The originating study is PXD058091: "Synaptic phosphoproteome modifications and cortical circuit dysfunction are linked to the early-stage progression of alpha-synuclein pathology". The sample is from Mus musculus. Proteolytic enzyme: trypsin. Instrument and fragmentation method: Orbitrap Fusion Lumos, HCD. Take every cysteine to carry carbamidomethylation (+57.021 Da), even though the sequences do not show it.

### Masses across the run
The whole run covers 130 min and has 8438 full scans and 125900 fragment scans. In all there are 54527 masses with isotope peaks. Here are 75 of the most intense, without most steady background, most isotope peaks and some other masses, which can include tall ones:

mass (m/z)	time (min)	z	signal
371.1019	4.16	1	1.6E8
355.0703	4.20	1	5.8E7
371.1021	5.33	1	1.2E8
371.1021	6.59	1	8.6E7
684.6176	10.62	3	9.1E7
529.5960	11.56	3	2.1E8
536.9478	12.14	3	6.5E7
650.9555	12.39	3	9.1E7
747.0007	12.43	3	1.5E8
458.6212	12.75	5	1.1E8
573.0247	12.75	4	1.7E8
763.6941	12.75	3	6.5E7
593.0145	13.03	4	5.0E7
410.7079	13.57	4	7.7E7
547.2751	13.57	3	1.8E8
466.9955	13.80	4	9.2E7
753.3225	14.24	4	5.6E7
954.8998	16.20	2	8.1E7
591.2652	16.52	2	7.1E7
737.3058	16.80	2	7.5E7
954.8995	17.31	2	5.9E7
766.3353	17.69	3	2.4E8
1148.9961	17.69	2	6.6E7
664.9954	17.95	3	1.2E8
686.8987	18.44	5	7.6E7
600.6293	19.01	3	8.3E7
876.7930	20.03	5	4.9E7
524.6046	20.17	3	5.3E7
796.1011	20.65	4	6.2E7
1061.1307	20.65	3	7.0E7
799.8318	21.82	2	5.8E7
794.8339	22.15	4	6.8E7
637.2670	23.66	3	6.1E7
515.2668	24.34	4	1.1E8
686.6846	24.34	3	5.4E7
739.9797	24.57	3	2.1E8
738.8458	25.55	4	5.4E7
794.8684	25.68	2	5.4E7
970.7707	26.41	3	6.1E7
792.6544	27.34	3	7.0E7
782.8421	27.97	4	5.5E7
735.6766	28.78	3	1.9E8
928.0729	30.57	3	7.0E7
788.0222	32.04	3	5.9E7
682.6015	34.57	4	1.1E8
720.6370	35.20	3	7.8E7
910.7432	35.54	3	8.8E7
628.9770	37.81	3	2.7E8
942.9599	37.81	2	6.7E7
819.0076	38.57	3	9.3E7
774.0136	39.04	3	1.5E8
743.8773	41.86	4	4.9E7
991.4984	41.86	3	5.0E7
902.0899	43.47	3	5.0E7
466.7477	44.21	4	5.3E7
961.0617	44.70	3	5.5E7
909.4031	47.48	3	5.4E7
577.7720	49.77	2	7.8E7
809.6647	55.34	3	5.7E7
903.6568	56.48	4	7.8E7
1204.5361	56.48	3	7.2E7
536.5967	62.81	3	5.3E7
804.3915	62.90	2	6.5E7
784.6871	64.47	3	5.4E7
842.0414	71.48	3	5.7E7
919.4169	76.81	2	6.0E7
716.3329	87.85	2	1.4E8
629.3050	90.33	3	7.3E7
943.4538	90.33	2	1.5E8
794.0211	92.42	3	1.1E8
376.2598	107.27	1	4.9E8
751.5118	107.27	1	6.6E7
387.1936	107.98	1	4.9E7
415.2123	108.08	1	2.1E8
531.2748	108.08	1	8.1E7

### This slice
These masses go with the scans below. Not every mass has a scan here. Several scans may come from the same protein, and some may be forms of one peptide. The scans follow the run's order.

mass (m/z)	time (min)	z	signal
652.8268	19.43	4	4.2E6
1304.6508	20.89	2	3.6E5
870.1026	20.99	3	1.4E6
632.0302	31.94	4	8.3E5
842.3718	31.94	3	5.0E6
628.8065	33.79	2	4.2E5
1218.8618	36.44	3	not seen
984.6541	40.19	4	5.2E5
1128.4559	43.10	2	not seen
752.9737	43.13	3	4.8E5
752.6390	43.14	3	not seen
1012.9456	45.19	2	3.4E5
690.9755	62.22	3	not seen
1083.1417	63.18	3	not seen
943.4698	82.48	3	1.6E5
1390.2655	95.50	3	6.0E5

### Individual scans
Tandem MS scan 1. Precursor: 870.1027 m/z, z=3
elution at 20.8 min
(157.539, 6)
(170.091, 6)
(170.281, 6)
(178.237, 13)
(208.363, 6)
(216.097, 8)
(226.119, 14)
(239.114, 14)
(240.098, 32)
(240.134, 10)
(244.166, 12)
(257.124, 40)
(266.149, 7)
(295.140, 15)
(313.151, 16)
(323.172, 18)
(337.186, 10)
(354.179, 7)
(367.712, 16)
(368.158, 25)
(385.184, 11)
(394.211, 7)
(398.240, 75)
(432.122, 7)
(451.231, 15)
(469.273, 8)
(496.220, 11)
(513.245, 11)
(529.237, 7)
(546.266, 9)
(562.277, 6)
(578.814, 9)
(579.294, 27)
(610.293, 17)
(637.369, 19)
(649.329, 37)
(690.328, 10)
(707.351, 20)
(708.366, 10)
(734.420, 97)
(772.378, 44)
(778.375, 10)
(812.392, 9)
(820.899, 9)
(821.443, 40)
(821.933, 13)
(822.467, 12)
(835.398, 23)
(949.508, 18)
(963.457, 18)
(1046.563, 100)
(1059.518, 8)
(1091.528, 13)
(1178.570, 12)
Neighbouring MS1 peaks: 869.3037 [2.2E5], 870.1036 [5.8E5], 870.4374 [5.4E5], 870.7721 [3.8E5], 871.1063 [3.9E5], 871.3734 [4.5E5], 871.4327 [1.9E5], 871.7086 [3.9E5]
Assignment: GGTPPQQQQQQQQQPGASPPAAPGPK
How sure: 90%
Ion assignments:
mz,ion
216.10,b3
226.12,int. PQ
240.13,int. PAA
244.17,y2
257.12,int. QQ
266.15,int. PPA
295.14,b4-H2O
313.15,b4
323.17,int. PPQ
337.19,int. PPAA
354.18,int. PQQ
367.71,y8²⁺
385.18,int. QQQ
394.21,int. PAAPG
398.24,y4
451.23,int. PPQQ
469.27,y5
513.25,int. QQQQ
578.81,y13-H2O²⁺
579.29,y13-NH3²⁺
610.29,int. PQQQQ
637.37,y7
707.35,y15-NH3²⁺
734.42,y8
821.44,y9
949.51,y11
1046.56,y12
1091.53,y21-NH3²⁺
1178.57,b11

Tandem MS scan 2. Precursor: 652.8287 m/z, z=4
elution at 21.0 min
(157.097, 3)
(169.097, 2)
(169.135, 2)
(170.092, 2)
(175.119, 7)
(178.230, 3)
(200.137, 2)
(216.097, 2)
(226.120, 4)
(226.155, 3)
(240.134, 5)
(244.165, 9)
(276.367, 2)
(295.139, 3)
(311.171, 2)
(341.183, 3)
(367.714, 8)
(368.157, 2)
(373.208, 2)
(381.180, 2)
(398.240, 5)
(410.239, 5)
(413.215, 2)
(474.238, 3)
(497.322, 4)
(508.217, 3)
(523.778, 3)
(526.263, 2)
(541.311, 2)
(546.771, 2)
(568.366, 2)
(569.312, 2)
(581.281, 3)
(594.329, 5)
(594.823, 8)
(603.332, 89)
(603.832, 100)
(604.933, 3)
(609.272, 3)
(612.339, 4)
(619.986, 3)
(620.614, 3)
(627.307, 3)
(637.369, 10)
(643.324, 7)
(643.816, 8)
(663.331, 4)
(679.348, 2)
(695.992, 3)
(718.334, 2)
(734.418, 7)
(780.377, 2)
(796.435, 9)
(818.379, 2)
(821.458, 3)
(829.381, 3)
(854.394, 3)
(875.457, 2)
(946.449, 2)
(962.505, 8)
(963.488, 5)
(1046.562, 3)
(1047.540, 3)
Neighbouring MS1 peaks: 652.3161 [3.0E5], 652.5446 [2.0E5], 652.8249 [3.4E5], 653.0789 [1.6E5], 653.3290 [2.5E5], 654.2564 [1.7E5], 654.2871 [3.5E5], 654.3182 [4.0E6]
Same neutral mass as scan 1, at another charge and at about the same time. The peaks in common include scan 1's b3, y2, y4, y7, y8, y8²⁺, y9 and y12.
Assignment: GGTPPQQQQQQQQQPGASPPAAPGPK
How sure: 90%
Ion assignments:
mz,ion
216.10,b3
226.16,y2-H2O
244.17,y2
295.14,b4-H2O
367.71,y8²⁺
398.24,y4
523.78,y12²⁺
637.37,y7
643.32,y14-NH3²⁺
734.42,y8
821.46,y9
875.46,y10-NH3
963.49,y19-NH3²⁺
1046.56,y12

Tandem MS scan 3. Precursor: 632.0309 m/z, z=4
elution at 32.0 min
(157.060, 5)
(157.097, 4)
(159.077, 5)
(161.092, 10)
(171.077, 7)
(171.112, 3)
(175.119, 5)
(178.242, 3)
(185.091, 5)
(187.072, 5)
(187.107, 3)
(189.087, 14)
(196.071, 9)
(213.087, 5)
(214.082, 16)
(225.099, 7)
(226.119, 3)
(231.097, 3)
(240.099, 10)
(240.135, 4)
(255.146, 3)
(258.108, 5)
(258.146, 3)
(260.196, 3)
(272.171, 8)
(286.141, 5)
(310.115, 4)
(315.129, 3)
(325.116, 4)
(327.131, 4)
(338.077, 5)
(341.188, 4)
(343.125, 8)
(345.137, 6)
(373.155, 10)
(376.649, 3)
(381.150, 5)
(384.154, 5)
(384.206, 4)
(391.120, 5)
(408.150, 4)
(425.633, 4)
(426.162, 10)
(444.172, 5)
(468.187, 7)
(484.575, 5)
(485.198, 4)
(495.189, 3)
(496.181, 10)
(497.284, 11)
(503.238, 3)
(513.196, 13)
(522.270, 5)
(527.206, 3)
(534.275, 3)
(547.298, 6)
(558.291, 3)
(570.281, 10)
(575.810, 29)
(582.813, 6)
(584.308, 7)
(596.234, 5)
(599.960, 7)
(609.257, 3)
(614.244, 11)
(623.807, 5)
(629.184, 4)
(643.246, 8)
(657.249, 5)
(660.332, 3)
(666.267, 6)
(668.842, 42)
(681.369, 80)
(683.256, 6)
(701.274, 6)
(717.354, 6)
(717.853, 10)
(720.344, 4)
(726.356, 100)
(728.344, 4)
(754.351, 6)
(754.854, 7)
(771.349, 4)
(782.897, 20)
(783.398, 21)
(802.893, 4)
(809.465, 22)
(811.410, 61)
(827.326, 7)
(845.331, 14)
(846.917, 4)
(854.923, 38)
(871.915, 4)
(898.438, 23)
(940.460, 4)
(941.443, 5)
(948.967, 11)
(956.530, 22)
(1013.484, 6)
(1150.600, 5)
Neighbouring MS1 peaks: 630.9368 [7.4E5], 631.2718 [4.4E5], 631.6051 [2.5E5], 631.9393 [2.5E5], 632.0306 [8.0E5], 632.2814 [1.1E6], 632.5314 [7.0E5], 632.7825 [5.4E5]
Assignment: STS[Phospho]SGETSSGLDADGHFKPSPQPR
How sure: 70%
Close rivals: STSS[Phospho]GETSSGLDADGHFKPSPQPR (prob. 20%)
Ion assignments for the first candidate:
mz,ion
157.10,int. PS-CO
159.08,int. GE-CO
161.09,a2
171.08,b2-H2O
171.11,int. GL
175.12,y1
185.09,int. PS
187.07,int. GE
189.09,b2
213.09,int. ET-H2O
226.12,int. PQ
231.10,int. ET
240.14,int. SGL-H2O
255.15,y2-NH3
258.11,b3-H3PO4
258.15,int. SGL
272.17,y2
286.14,int. GLD
310.12,int. DGH
338.08,b3-H2O
341.19,y6²⁺
345.14,b4-H3PO4
381.15,int. ADGH
384.21,y10³⁺
484.58,y13³⁺
497.28,y4
522.27,y14³⁺
547.30,y9²⁺
570.28,y16³⁺
575.81,y10²⁺
584.31,y5
629.18,b6
660.33,y12-NH3²⁺
668.84,y12²⁺
681.37,y6
717.35,y13-H2O²⁺
717.85,y13-H2O²⁺ M+1
726.36,y13²⁺
782.90,y14²⁺
783.40,y14²⁺ M+1
802.89,y15-NH3²⁺
809.47,y7
811.41,y15²⁺
854.92,y16²⁺
898.44,y17²⁺
940.46,y18-NH3²⁺
948.97,y18²⁺
956.53,y8
1013.48,y19²⁺
1150.60,y10

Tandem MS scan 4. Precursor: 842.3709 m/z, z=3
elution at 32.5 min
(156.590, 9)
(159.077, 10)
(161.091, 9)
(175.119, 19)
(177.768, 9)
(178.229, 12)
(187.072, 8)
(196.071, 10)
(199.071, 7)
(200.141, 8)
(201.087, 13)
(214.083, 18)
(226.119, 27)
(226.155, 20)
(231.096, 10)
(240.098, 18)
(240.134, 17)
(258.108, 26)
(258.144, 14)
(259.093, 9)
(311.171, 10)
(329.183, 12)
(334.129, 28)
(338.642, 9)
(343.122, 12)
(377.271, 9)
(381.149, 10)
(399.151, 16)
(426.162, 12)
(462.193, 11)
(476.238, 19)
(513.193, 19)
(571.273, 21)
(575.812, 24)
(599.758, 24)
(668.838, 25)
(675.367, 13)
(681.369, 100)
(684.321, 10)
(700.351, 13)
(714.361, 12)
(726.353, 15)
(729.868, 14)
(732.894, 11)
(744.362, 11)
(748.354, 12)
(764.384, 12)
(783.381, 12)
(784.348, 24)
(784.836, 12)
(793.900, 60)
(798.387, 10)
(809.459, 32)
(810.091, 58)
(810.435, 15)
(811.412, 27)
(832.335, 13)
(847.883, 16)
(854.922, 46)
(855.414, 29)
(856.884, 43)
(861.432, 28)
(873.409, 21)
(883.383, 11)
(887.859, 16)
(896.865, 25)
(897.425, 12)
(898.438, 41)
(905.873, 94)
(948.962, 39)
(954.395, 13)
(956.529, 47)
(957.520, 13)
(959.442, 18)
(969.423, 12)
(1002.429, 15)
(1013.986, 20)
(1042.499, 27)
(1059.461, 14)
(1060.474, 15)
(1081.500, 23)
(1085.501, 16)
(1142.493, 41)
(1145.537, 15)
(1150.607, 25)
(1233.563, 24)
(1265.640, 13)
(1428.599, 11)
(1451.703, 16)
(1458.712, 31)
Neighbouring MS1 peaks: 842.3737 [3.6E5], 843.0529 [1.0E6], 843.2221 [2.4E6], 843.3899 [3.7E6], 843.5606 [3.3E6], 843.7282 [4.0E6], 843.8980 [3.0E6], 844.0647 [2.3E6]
Assignment: S[Phospho]TSSGETSSGLDADGHFKPSPQPR
How sure: 45%
Close rivals: STS[Phospho]SGETSSGLDADGHFKPSPQPR (prob. 20%); ST[Phospho]SSGETSSGLDADGHFKPSPQPR (prob. 20%); STSS[Phospho]GETSSGLDADGHFKPSPQPR (prob. 10%)
Ion assignments for the first candidate:
mz,ion
175.12,y1
240.13,int. SGL-H2O
258.11,b3-H3PO4
258.14,int. SGL
381.15,int. ADGH
575.81,y10²⁺
668.84,y12²⁺
681.37,y6
726.35,y13²⁺
809.46,y7
811.41,y15²⁺
854.92,y16²⁺
898.44,y17²⁺
948.96,y18²⁺
956.53,y8
1085.50,y21²⁺
1150.61,y10
1265.64,y11
1451.70,y13

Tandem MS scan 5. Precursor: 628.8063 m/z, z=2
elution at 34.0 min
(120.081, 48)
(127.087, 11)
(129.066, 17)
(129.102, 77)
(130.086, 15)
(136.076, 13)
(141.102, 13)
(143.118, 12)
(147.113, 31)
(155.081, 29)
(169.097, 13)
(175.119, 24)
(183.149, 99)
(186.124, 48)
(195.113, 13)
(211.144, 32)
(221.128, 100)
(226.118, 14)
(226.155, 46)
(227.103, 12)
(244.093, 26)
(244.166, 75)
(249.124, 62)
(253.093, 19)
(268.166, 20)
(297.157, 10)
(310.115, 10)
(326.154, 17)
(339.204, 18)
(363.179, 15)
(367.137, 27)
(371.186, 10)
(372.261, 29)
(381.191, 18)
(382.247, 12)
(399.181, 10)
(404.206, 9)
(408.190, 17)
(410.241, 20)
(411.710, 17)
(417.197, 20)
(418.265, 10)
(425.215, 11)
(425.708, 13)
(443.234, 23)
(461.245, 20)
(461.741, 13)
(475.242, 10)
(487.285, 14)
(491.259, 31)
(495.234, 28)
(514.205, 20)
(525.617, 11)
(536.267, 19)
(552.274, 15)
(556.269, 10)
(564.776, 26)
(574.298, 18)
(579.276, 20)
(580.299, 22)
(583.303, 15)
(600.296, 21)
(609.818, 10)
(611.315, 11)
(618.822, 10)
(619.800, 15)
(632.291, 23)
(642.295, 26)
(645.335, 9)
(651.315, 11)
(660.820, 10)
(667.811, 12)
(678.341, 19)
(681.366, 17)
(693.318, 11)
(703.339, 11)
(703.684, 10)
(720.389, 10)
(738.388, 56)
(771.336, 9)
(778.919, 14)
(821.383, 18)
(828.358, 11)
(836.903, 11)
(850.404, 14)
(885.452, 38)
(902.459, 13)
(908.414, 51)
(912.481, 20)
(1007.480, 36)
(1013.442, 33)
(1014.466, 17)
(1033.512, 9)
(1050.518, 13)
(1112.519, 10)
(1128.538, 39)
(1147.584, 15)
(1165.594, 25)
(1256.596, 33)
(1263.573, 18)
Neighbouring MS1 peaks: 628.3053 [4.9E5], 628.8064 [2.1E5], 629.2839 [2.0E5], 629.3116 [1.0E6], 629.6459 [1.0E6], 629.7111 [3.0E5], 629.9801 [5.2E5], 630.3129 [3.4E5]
Assignment: GAGGEFGGHDKPK
How sure: 99%
Ion assignments:
mz,ion
120.08,imm(F)
129.07,b2
129.10,y1-H2O
130.09,y1-NH3
147.11,y1
226.16,y2-H2O
244.09,int. GGE
244.17,y2
310.12,int. GHD
367.14,int. GGHD
372.26,y3
381.19,int. HDK
443.23,y8²⁺
487.29,y4
536.27,y10²⁺
556.27,y11-NH3²⁺
564.78,y11²⁺
600.30,y12²⁺
619.80,parent-H2O²⁺
681.37,y6
720.39,y7-H2O
738.39,y7
885.45,y8
1013.44,b11
1128.54,y11
1256.60,parent

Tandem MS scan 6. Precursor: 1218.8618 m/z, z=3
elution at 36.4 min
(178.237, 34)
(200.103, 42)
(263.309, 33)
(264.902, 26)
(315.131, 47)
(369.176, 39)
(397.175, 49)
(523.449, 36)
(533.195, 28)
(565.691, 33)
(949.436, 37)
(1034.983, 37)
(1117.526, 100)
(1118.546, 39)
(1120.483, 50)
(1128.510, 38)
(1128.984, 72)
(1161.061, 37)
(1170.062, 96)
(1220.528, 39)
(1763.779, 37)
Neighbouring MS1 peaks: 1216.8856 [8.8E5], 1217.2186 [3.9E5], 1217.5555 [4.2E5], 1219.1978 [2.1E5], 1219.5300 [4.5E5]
Assignment: QADVADQQTTELPAENGETENQS[Phospho]PASEEEKEAK selected as M+1
How sure: 50%
Ion assignments:
mz,ion
200.10,b2
315.13,b3
397.18,b4-NH3
949.44,y8
1117.53,y10
1128.51,y21-H3PO4²⁺

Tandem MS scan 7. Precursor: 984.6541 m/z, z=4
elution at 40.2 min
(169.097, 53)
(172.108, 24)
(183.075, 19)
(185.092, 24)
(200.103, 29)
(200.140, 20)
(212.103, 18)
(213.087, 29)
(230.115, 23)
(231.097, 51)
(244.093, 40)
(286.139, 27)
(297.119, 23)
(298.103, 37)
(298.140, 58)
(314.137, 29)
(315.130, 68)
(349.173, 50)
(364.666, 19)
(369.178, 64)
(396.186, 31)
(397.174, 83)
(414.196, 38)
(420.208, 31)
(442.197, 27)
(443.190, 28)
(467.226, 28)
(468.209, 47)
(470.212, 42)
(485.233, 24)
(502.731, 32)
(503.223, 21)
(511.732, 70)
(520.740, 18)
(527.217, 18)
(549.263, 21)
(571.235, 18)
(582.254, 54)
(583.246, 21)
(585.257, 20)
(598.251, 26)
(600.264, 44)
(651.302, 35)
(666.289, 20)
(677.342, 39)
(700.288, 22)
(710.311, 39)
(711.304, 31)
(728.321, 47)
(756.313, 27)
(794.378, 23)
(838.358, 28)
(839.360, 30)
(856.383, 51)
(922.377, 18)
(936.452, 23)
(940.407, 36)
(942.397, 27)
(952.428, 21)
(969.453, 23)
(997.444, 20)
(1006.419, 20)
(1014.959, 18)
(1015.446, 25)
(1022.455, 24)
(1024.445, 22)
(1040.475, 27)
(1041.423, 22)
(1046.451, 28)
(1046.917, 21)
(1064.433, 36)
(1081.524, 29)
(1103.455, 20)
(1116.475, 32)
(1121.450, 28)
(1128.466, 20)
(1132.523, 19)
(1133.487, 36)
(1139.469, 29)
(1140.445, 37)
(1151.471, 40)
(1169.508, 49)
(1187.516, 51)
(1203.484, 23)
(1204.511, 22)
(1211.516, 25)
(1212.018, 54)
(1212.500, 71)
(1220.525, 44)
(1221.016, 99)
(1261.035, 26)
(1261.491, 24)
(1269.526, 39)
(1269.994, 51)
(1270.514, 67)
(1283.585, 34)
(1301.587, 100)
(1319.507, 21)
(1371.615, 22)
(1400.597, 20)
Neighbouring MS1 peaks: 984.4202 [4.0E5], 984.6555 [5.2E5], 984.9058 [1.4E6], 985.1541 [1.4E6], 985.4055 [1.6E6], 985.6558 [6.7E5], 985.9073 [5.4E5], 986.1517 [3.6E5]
Assignment: QADVADQQTTELPAENGETENQS[Phospho]PAS[Phospho]EEEKEAKSD
How sure: 75%
Close rivals: QADVADQQTTELPAENGET[Phospho]ENQSPAS[Phospho]EEEKEAKSD (prob. 15%)
Ion assignments for the first candidate:
mz,ion
169.10,int. PA
172.11,a2
183.08,b2-NH3
200.10,b2
200.14,int. AK
212.10,int. QT-H2O
213.09,int. TE-H2O
230.12,int. QT
231.10,int. TE
244.09,int. DQ
286.14,int. ADV
297.12,b3-H2O
298.10,b3-NH3
298.14,int. PAE
315.13,b3
349.17,y3
396.19,b4-H2O
397.17,b4-NH3
414.20,b4
420.21,y4
443.19,int. ADQQ
467.23,b5-H2O
468.21,b5-NH3
485.23,b5
582.25,b6-H2O
583.25,b6-NH3
598.25,int. PAENGE
600.26,b6
651.30,y12-H3PO4²⁺
677.34,y6
700.29,y12²⁺
710.31,b7-H2O
711.30,b7-NH3
728.32,b7
838.36,b8-H2O
839.36,b8-NH3
856.38,b8
940.41,b9-NH3
1040.48,b10-H2O
1046.45,y9-H2O
1133.49,y10-H3PO4
1169.51,b11-H2O
1187.52,b11
1204.51,y11-H3PO4
1269.53,y23-H3PO4²⁺
1269.99,y22²⁺
1283.59,b12-NH3
1301.59,y12-H3PO4

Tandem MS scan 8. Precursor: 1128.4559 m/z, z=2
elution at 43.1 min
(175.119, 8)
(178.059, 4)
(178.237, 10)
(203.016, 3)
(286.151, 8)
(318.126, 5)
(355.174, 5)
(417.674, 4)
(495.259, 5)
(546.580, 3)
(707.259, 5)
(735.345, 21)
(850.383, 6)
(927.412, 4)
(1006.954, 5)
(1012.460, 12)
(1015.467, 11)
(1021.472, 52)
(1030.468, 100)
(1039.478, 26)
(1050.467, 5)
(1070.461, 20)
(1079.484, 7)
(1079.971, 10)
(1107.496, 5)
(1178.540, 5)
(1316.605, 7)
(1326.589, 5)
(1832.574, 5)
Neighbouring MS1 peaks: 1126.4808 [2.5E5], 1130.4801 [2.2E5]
Assignment: RES[Phospho]QGS[Phospho]VSSAGSLDLSEACR
How sure: 35%
Close rivals: RES[Phospho]QGSVSS[Phospho]AGSLDLSEACR (prob. 20%); RES[Phospho]QGSVS[Phospho]SAGSLDLSEACR (prob. 15%); RESQGS[Phospho]VSS[Phospho]AGSLDLSEACR (prob. 5%)
Ion assignments for the first candidate:
mz,ion
175.12,y1
286.15,b2
318.13,y2-NH3
355.17,b3-H3PO4
707.26,b6-H3PO4
735.35,y6
850.38,y7
1079.48,parent-H3PO4²⁺
1107.50,y10
1178.54,y11

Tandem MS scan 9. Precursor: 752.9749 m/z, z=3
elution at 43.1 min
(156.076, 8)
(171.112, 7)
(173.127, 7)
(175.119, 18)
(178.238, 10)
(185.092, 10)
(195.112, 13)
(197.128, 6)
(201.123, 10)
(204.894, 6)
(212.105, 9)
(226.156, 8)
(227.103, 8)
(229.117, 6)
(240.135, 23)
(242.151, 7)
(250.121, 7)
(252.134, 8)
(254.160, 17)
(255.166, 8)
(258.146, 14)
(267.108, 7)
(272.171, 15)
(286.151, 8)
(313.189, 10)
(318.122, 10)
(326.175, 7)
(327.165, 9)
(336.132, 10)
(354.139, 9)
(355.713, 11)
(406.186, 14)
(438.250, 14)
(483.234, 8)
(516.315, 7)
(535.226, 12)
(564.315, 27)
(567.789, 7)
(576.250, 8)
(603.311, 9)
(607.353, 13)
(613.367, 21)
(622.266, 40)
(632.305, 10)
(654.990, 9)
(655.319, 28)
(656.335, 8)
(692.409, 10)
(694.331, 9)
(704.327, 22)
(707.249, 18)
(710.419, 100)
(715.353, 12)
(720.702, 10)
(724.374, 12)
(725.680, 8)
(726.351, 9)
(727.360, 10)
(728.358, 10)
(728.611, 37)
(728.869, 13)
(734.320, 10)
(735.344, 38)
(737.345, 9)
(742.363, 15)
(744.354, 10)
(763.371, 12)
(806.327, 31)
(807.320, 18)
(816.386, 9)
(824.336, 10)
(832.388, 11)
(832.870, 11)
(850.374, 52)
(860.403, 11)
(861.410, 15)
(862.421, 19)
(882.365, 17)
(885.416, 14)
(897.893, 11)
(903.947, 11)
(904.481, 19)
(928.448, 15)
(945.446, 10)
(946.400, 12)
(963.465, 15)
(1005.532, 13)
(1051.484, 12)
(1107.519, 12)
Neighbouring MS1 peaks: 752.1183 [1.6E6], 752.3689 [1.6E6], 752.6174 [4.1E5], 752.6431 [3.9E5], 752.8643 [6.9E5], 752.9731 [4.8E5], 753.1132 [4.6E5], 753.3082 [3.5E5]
Assignment: RES[Phospho]QGSVS[Phospho]SAGSLDLSEACR selected as M+1
How sure: 45%
Close rivals: RES[Phospho]QGSVSS[Phospho]AGSLDLSEACR selected as M+1 (prob. 40%); RES[Phospho]QGS[Phospho]VSSAGSLDLSEACR selected as M+1 (prob. 5%)
Ion assignments for the first candidate:
mz,ion
175.12,y1
240.14,int. GSL-H2O
258.15,int. GSL
286.15,b2
318.12,y2-NH3
406.19,y3
483.23,b4-H3PO4
535.23,y4
622.27,y5
707.25,b6-H2O
726.35,b7-H3PO4
727.36,b7-H3PO4 M+1
735.34,y6
806.33,b7-H2O
824.34,b7
850.37,y7
945.45,y8-H2O
963.47,y8
1107.52,y10

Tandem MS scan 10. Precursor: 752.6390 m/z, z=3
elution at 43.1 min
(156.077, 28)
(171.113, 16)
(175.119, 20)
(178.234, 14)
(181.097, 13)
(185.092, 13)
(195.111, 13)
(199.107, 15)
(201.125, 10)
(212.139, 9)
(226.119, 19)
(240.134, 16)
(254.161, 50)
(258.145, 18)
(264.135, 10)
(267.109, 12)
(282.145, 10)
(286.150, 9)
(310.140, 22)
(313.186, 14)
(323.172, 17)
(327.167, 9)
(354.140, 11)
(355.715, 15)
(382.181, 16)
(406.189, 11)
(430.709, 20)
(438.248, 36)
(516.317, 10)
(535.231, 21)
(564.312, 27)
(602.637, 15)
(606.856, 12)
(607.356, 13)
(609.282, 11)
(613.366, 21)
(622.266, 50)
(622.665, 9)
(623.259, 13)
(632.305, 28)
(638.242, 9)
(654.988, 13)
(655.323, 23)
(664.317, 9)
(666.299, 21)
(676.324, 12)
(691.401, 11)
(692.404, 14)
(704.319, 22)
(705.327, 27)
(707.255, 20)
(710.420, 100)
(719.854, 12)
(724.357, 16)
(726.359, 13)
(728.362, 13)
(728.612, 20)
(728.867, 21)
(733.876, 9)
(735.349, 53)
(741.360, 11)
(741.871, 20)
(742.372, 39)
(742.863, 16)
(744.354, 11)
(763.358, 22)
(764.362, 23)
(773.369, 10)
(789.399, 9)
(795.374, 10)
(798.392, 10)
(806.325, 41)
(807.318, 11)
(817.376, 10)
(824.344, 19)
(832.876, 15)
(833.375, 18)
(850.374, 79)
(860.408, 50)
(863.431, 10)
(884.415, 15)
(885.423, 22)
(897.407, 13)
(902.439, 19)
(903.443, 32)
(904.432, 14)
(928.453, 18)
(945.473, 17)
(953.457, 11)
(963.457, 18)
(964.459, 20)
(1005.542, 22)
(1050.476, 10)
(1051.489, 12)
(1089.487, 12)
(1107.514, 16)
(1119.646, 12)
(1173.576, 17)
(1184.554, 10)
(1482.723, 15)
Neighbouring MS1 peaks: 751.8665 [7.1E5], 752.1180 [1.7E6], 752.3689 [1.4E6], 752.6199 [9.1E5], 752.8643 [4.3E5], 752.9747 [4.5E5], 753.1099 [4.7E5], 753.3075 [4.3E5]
Assignment: RES[Phospho]QGSVSS[Phospho]AGSLDLSEACR
How sure: 45%
Close rivals: RES[Phospho]QGSVS[Phospho]SAGSLDLSEACR (prob. 35%); RES[Phospho]QGS[Phospho]VSSAGSLDLSEACR (prob. 15%)
Ion assignments for the first candidate:
mz,ion
175.12,y1
240.13,int. GSL-H2O
258.15,int. GSL
286.15,b2
406.19,y3
535.23,y4
622.27,y5
638.24,b5
707.26,b6-H2O
726.36,b7-H3PO4
735.35,y6
806.33,b7-H2O
807.32,b7-NH3
824.34,b7
850.37,y7
963.46,y8
964.46,y8 M+1
1050.48,y9
1051.49,y9 M+1
1089.49,y10-H2O
1107.51,y10

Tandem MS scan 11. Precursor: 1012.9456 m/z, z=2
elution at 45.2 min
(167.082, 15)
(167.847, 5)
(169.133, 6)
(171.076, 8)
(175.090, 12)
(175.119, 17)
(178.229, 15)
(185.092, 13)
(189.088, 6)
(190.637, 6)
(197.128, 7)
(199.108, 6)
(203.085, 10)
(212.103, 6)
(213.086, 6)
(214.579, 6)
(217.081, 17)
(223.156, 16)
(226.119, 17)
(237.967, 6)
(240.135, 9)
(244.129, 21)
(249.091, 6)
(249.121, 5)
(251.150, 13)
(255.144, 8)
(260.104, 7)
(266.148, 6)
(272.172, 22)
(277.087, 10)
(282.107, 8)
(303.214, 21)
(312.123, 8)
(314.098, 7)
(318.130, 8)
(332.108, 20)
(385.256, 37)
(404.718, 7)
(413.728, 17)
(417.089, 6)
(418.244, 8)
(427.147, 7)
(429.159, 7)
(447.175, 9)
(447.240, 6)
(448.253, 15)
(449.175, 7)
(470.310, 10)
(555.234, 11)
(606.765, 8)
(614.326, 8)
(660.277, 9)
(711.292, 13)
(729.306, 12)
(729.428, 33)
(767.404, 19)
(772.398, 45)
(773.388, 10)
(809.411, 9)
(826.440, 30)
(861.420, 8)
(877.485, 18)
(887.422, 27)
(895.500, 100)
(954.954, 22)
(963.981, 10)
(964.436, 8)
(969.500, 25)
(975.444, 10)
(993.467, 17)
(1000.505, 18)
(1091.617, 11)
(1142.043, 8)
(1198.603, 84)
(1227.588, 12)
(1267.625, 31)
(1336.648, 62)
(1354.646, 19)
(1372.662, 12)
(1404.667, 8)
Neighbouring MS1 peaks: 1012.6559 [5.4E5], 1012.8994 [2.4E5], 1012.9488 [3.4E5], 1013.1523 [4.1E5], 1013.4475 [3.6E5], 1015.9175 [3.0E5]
Assignment: [Acetyl]-ATDDKSS[Phospho]PTLDSANDLPR
How sure: 95%
Ion assignments:
mz,ion
175.12,y1
255.14,y2-NH3
272.17,y2
312.12,b3-H2O
314.10,int. TDD-H2O
332.11,int. TDD
385.26,y3
427.15,b4-H2O
555.23,b5-H2O
614.33,y5
660.28,b6
729.31,b7-H3PO4
772.40,y7
887.42,y8
1000.51,y9
1198.60,y11
1267.63,y12-H3PO4
1354.65,y13-H3PO4

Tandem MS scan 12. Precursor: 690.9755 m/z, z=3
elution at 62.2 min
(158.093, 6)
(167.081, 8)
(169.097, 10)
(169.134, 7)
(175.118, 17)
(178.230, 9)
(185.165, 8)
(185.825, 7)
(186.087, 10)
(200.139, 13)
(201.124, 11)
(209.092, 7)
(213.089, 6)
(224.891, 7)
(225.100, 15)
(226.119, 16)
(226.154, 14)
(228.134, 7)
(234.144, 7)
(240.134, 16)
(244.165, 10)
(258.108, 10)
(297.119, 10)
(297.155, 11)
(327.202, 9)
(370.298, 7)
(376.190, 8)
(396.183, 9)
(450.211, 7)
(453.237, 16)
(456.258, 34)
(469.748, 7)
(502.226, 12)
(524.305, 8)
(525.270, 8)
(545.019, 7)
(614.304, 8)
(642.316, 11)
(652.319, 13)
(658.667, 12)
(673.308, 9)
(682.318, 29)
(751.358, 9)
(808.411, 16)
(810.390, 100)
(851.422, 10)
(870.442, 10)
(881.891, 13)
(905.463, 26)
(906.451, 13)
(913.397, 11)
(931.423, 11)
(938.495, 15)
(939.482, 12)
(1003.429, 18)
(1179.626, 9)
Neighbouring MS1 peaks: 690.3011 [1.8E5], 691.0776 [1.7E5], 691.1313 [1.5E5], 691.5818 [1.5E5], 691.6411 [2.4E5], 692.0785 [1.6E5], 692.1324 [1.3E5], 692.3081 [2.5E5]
Assignment: HSFLESETHPPWS[Phospho]PPSR
How sure: 99%
Ion assignments:
mz,ion
158.09,y1-NH3
175.12,y1
225.10,b2
453.24,y8-H3PO4²⁺
456.26,y4
502.23,y8²⁺
525.27,y5-H3PO4
614.30,b5
808.41,y7-H3PO4
905.46,y8-H3PO4
913.40,b8-H2O
931.42,b8
1003.43,y8

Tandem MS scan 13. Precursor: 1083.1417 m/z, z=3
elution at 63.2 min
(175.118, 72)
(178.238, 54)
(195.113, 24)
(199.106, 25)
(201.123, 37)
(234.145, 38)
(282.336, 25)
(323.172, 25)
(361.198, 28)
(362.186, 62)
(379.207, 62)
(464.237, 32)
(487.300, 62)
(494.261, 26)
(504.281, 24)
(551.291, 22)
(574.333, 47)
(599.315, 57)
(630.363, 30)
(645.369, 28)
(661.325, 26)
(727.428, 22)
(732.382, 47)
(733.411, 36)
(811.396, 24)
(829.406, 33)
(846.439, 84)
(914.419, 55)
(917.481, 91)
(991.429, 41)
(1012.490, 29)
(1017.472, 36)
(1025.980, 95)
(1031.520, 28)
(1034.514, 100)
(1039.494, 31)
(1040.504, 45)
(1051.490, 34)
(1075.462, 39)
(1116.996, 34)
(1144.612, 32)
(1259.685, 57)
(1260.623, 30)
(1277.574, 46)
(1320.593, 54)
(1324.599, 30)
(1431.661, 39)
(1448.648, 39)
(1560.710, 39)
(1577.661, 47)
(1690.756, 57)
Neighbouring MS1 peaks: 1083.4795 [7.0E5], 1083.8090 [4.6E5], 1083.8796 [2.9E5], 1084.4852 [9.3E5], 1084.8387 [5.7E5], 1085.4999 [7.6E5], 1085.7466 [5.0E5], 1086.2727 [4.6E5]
Assignment: DIKFDDS[Phospho]DTEQIAEEGDDNLANSASPSKR
How sure: 65%
Close rivals: DIKFDDSDT[Phospho]EQIAEEGDDNLANSASPSKR (prob. 25%)
Ion assignments for the first candidate:
mz,ion
175.12,y1
201.12,a2
487.30,y4
504.28,b4
574.33,y5
645.37,y6
829.41,y8-NH3
846.44,y8
917.48,y9
1144.61,y11
1431.66,y14
1560.71,y15

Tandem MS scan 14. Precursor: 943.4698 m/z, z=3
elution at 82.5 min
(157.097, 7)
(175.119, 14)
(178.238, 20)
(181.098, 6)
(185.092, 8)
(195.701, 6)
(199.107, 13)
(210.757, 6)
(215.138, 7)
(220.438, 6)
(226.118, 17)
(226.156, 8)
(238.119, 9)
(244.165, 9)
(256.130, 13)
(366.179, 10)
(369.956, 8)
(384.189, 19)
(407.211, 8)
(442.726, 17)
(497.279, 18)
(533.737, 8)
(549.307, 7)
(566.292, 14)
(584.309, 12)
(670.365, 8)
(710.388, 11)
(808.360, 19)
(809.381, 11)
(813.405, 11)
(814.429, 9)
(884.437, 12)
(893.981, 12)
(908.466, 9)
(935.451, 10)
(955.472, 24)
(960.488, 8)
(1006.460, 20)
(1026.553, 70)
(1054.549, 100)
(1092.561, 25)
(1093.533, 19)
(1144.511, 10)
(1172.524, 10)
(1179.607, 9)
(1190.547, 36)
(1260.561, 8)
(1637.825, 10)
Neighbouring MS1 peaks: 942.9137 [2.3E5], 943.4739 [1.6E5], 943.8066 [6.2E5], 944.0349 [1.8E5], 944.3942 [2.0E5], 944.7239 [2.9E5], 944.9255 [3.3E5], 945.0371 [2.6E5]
Assignment: unidentified

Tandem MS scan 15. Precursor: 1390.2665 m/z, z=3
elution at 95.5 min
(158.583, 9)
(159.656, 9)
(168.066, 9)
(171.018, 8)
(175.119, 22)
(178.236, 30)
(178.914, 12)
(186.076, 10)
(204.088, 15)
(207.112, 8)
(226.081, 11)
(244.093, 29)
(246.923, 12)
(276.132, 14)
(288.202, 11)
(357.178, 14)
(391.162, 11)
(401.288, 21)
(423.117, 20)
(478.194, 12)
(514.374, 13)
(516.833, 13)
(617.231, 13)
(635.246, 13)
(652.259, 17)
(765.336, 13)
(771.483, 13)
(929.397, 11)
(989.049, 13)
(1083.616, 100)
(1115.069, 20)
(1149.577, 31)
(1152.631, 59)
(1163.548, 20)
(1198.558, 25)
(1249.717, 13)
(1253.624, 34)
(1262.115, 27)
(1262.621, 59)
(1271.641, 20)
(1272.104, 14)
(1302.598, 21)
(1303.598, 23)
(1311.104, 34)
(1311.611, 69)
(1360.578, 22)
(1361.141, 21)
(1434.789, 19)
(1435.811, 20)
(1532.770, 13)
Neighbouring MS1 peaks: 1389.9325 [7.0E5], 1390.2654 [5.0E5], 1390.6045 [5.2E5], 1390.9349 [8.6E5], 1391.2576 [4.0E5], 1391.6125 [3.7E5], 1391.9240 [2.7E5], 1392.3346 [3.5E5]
Assignment: SSSFQDLYCMMVPES[Phospho]PTSDYTEGPKS[Phospho]PSQQEILLR selected as M+1
How sure: 80%
Ion assignments:
mz,ion
175.12,y1
244.09,b3-H2O
288.20,y2
357.18,int. QDL
391.16,b4-H2O
401.29,y3
423.12,int. CMM
478.19,int. SFQD
514.37,y4
652.26,b6
765.34,b7
771.48,y6
1083.62,y9
1152.63,y10-H3PO4
1163.55,y20²⁺
1311.10,y23-H3PO4²⁺
1311.61,y23-H3PO4²⁺ M+1
1434.79,y13-H3PO4
1532.77,y13

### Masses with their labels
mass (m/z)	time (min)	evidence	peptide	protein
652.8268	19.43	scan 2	GGTPPQQQQQQQQQPGASPPAAPGPK	Gls
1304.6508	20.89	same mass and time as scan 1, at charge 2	GGTPPQQQQQQQQQPGASPPAAPGPK	Gls
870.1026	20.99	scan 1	GGTPPQQQQQQQQQPGASPPAAPGPK	Gls
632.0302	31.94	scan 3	STS[Phospho]SGETSSGLDADGHFKPSPQPR (site uncertain)	Map9
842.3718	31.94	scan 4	S[Phospho]TSSGETSSGLDADGHFKPSPQPR (site uncertain)	Map9
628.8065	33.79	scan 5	GAGGEFGGHDKPK	Slc32a1
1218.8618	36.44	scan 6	QADVADQQTTELPAENGETENQS[Phospho]PASEEEKEAK selected as M+1 (uncertain)	Hmgn1, if the peptide is right
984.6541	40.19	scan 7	QADVADQQTTELPAENGETENQS[Phospho]PAS[Phospho]EEEKEAKSD (site uncertain)	Hmgn1
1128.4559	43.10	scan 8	RES[Phospho]QGS[Phospho]VSSAGSLDLSEACR (only a guess)	Rgs12, if the peptide is right
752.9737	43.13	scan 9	RES[Phospho]QGSVS[Phospho]SAGSLDLSEACR selected as M+1 (site uncertain)	Rgs12
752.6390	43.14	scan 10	RES[Phospho]QGSVSS[Phospho]AGSLDLSEACR (site uncertain)	Rgs12
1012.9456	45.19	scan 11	[Acetyl]-ATDDKSS[Phospho]PTLDSANDLPR	Pikfyve
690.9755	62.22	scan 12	HSFLESETHPPWS[Phospho]PPSR	Map9
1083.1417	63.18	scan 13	DIKFDDS[Phospho]DTEQIAEEGDDNLANSASPSKR (site uncertain)	Pikfyve
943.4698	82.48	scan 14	unassigned	-
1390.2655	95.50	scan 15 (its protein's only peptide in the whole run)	SSSFQDLYCMMVPES[Phospho]PTSDYTEGPKS[Phospho]PSQQEILLR selected as M+1 (uncertain)	Dagla, if the peptide is right (rests on one peptide)

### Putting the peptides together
- Scans 3, 4 and 12: 2 peptides of Microtubule-associated protein 9 (Map9, Q3TRR0). These scans cover residues 158-181 and 623-639 of its 646 residues.
- Scans 11 and 13: 2 peptides of 1-phosphatidylinositol 3-phosphate 5-kinase (Pikfyve, Q9Z1T6). These scans cover residues 2-19 and 469-497 of its 2097 residues.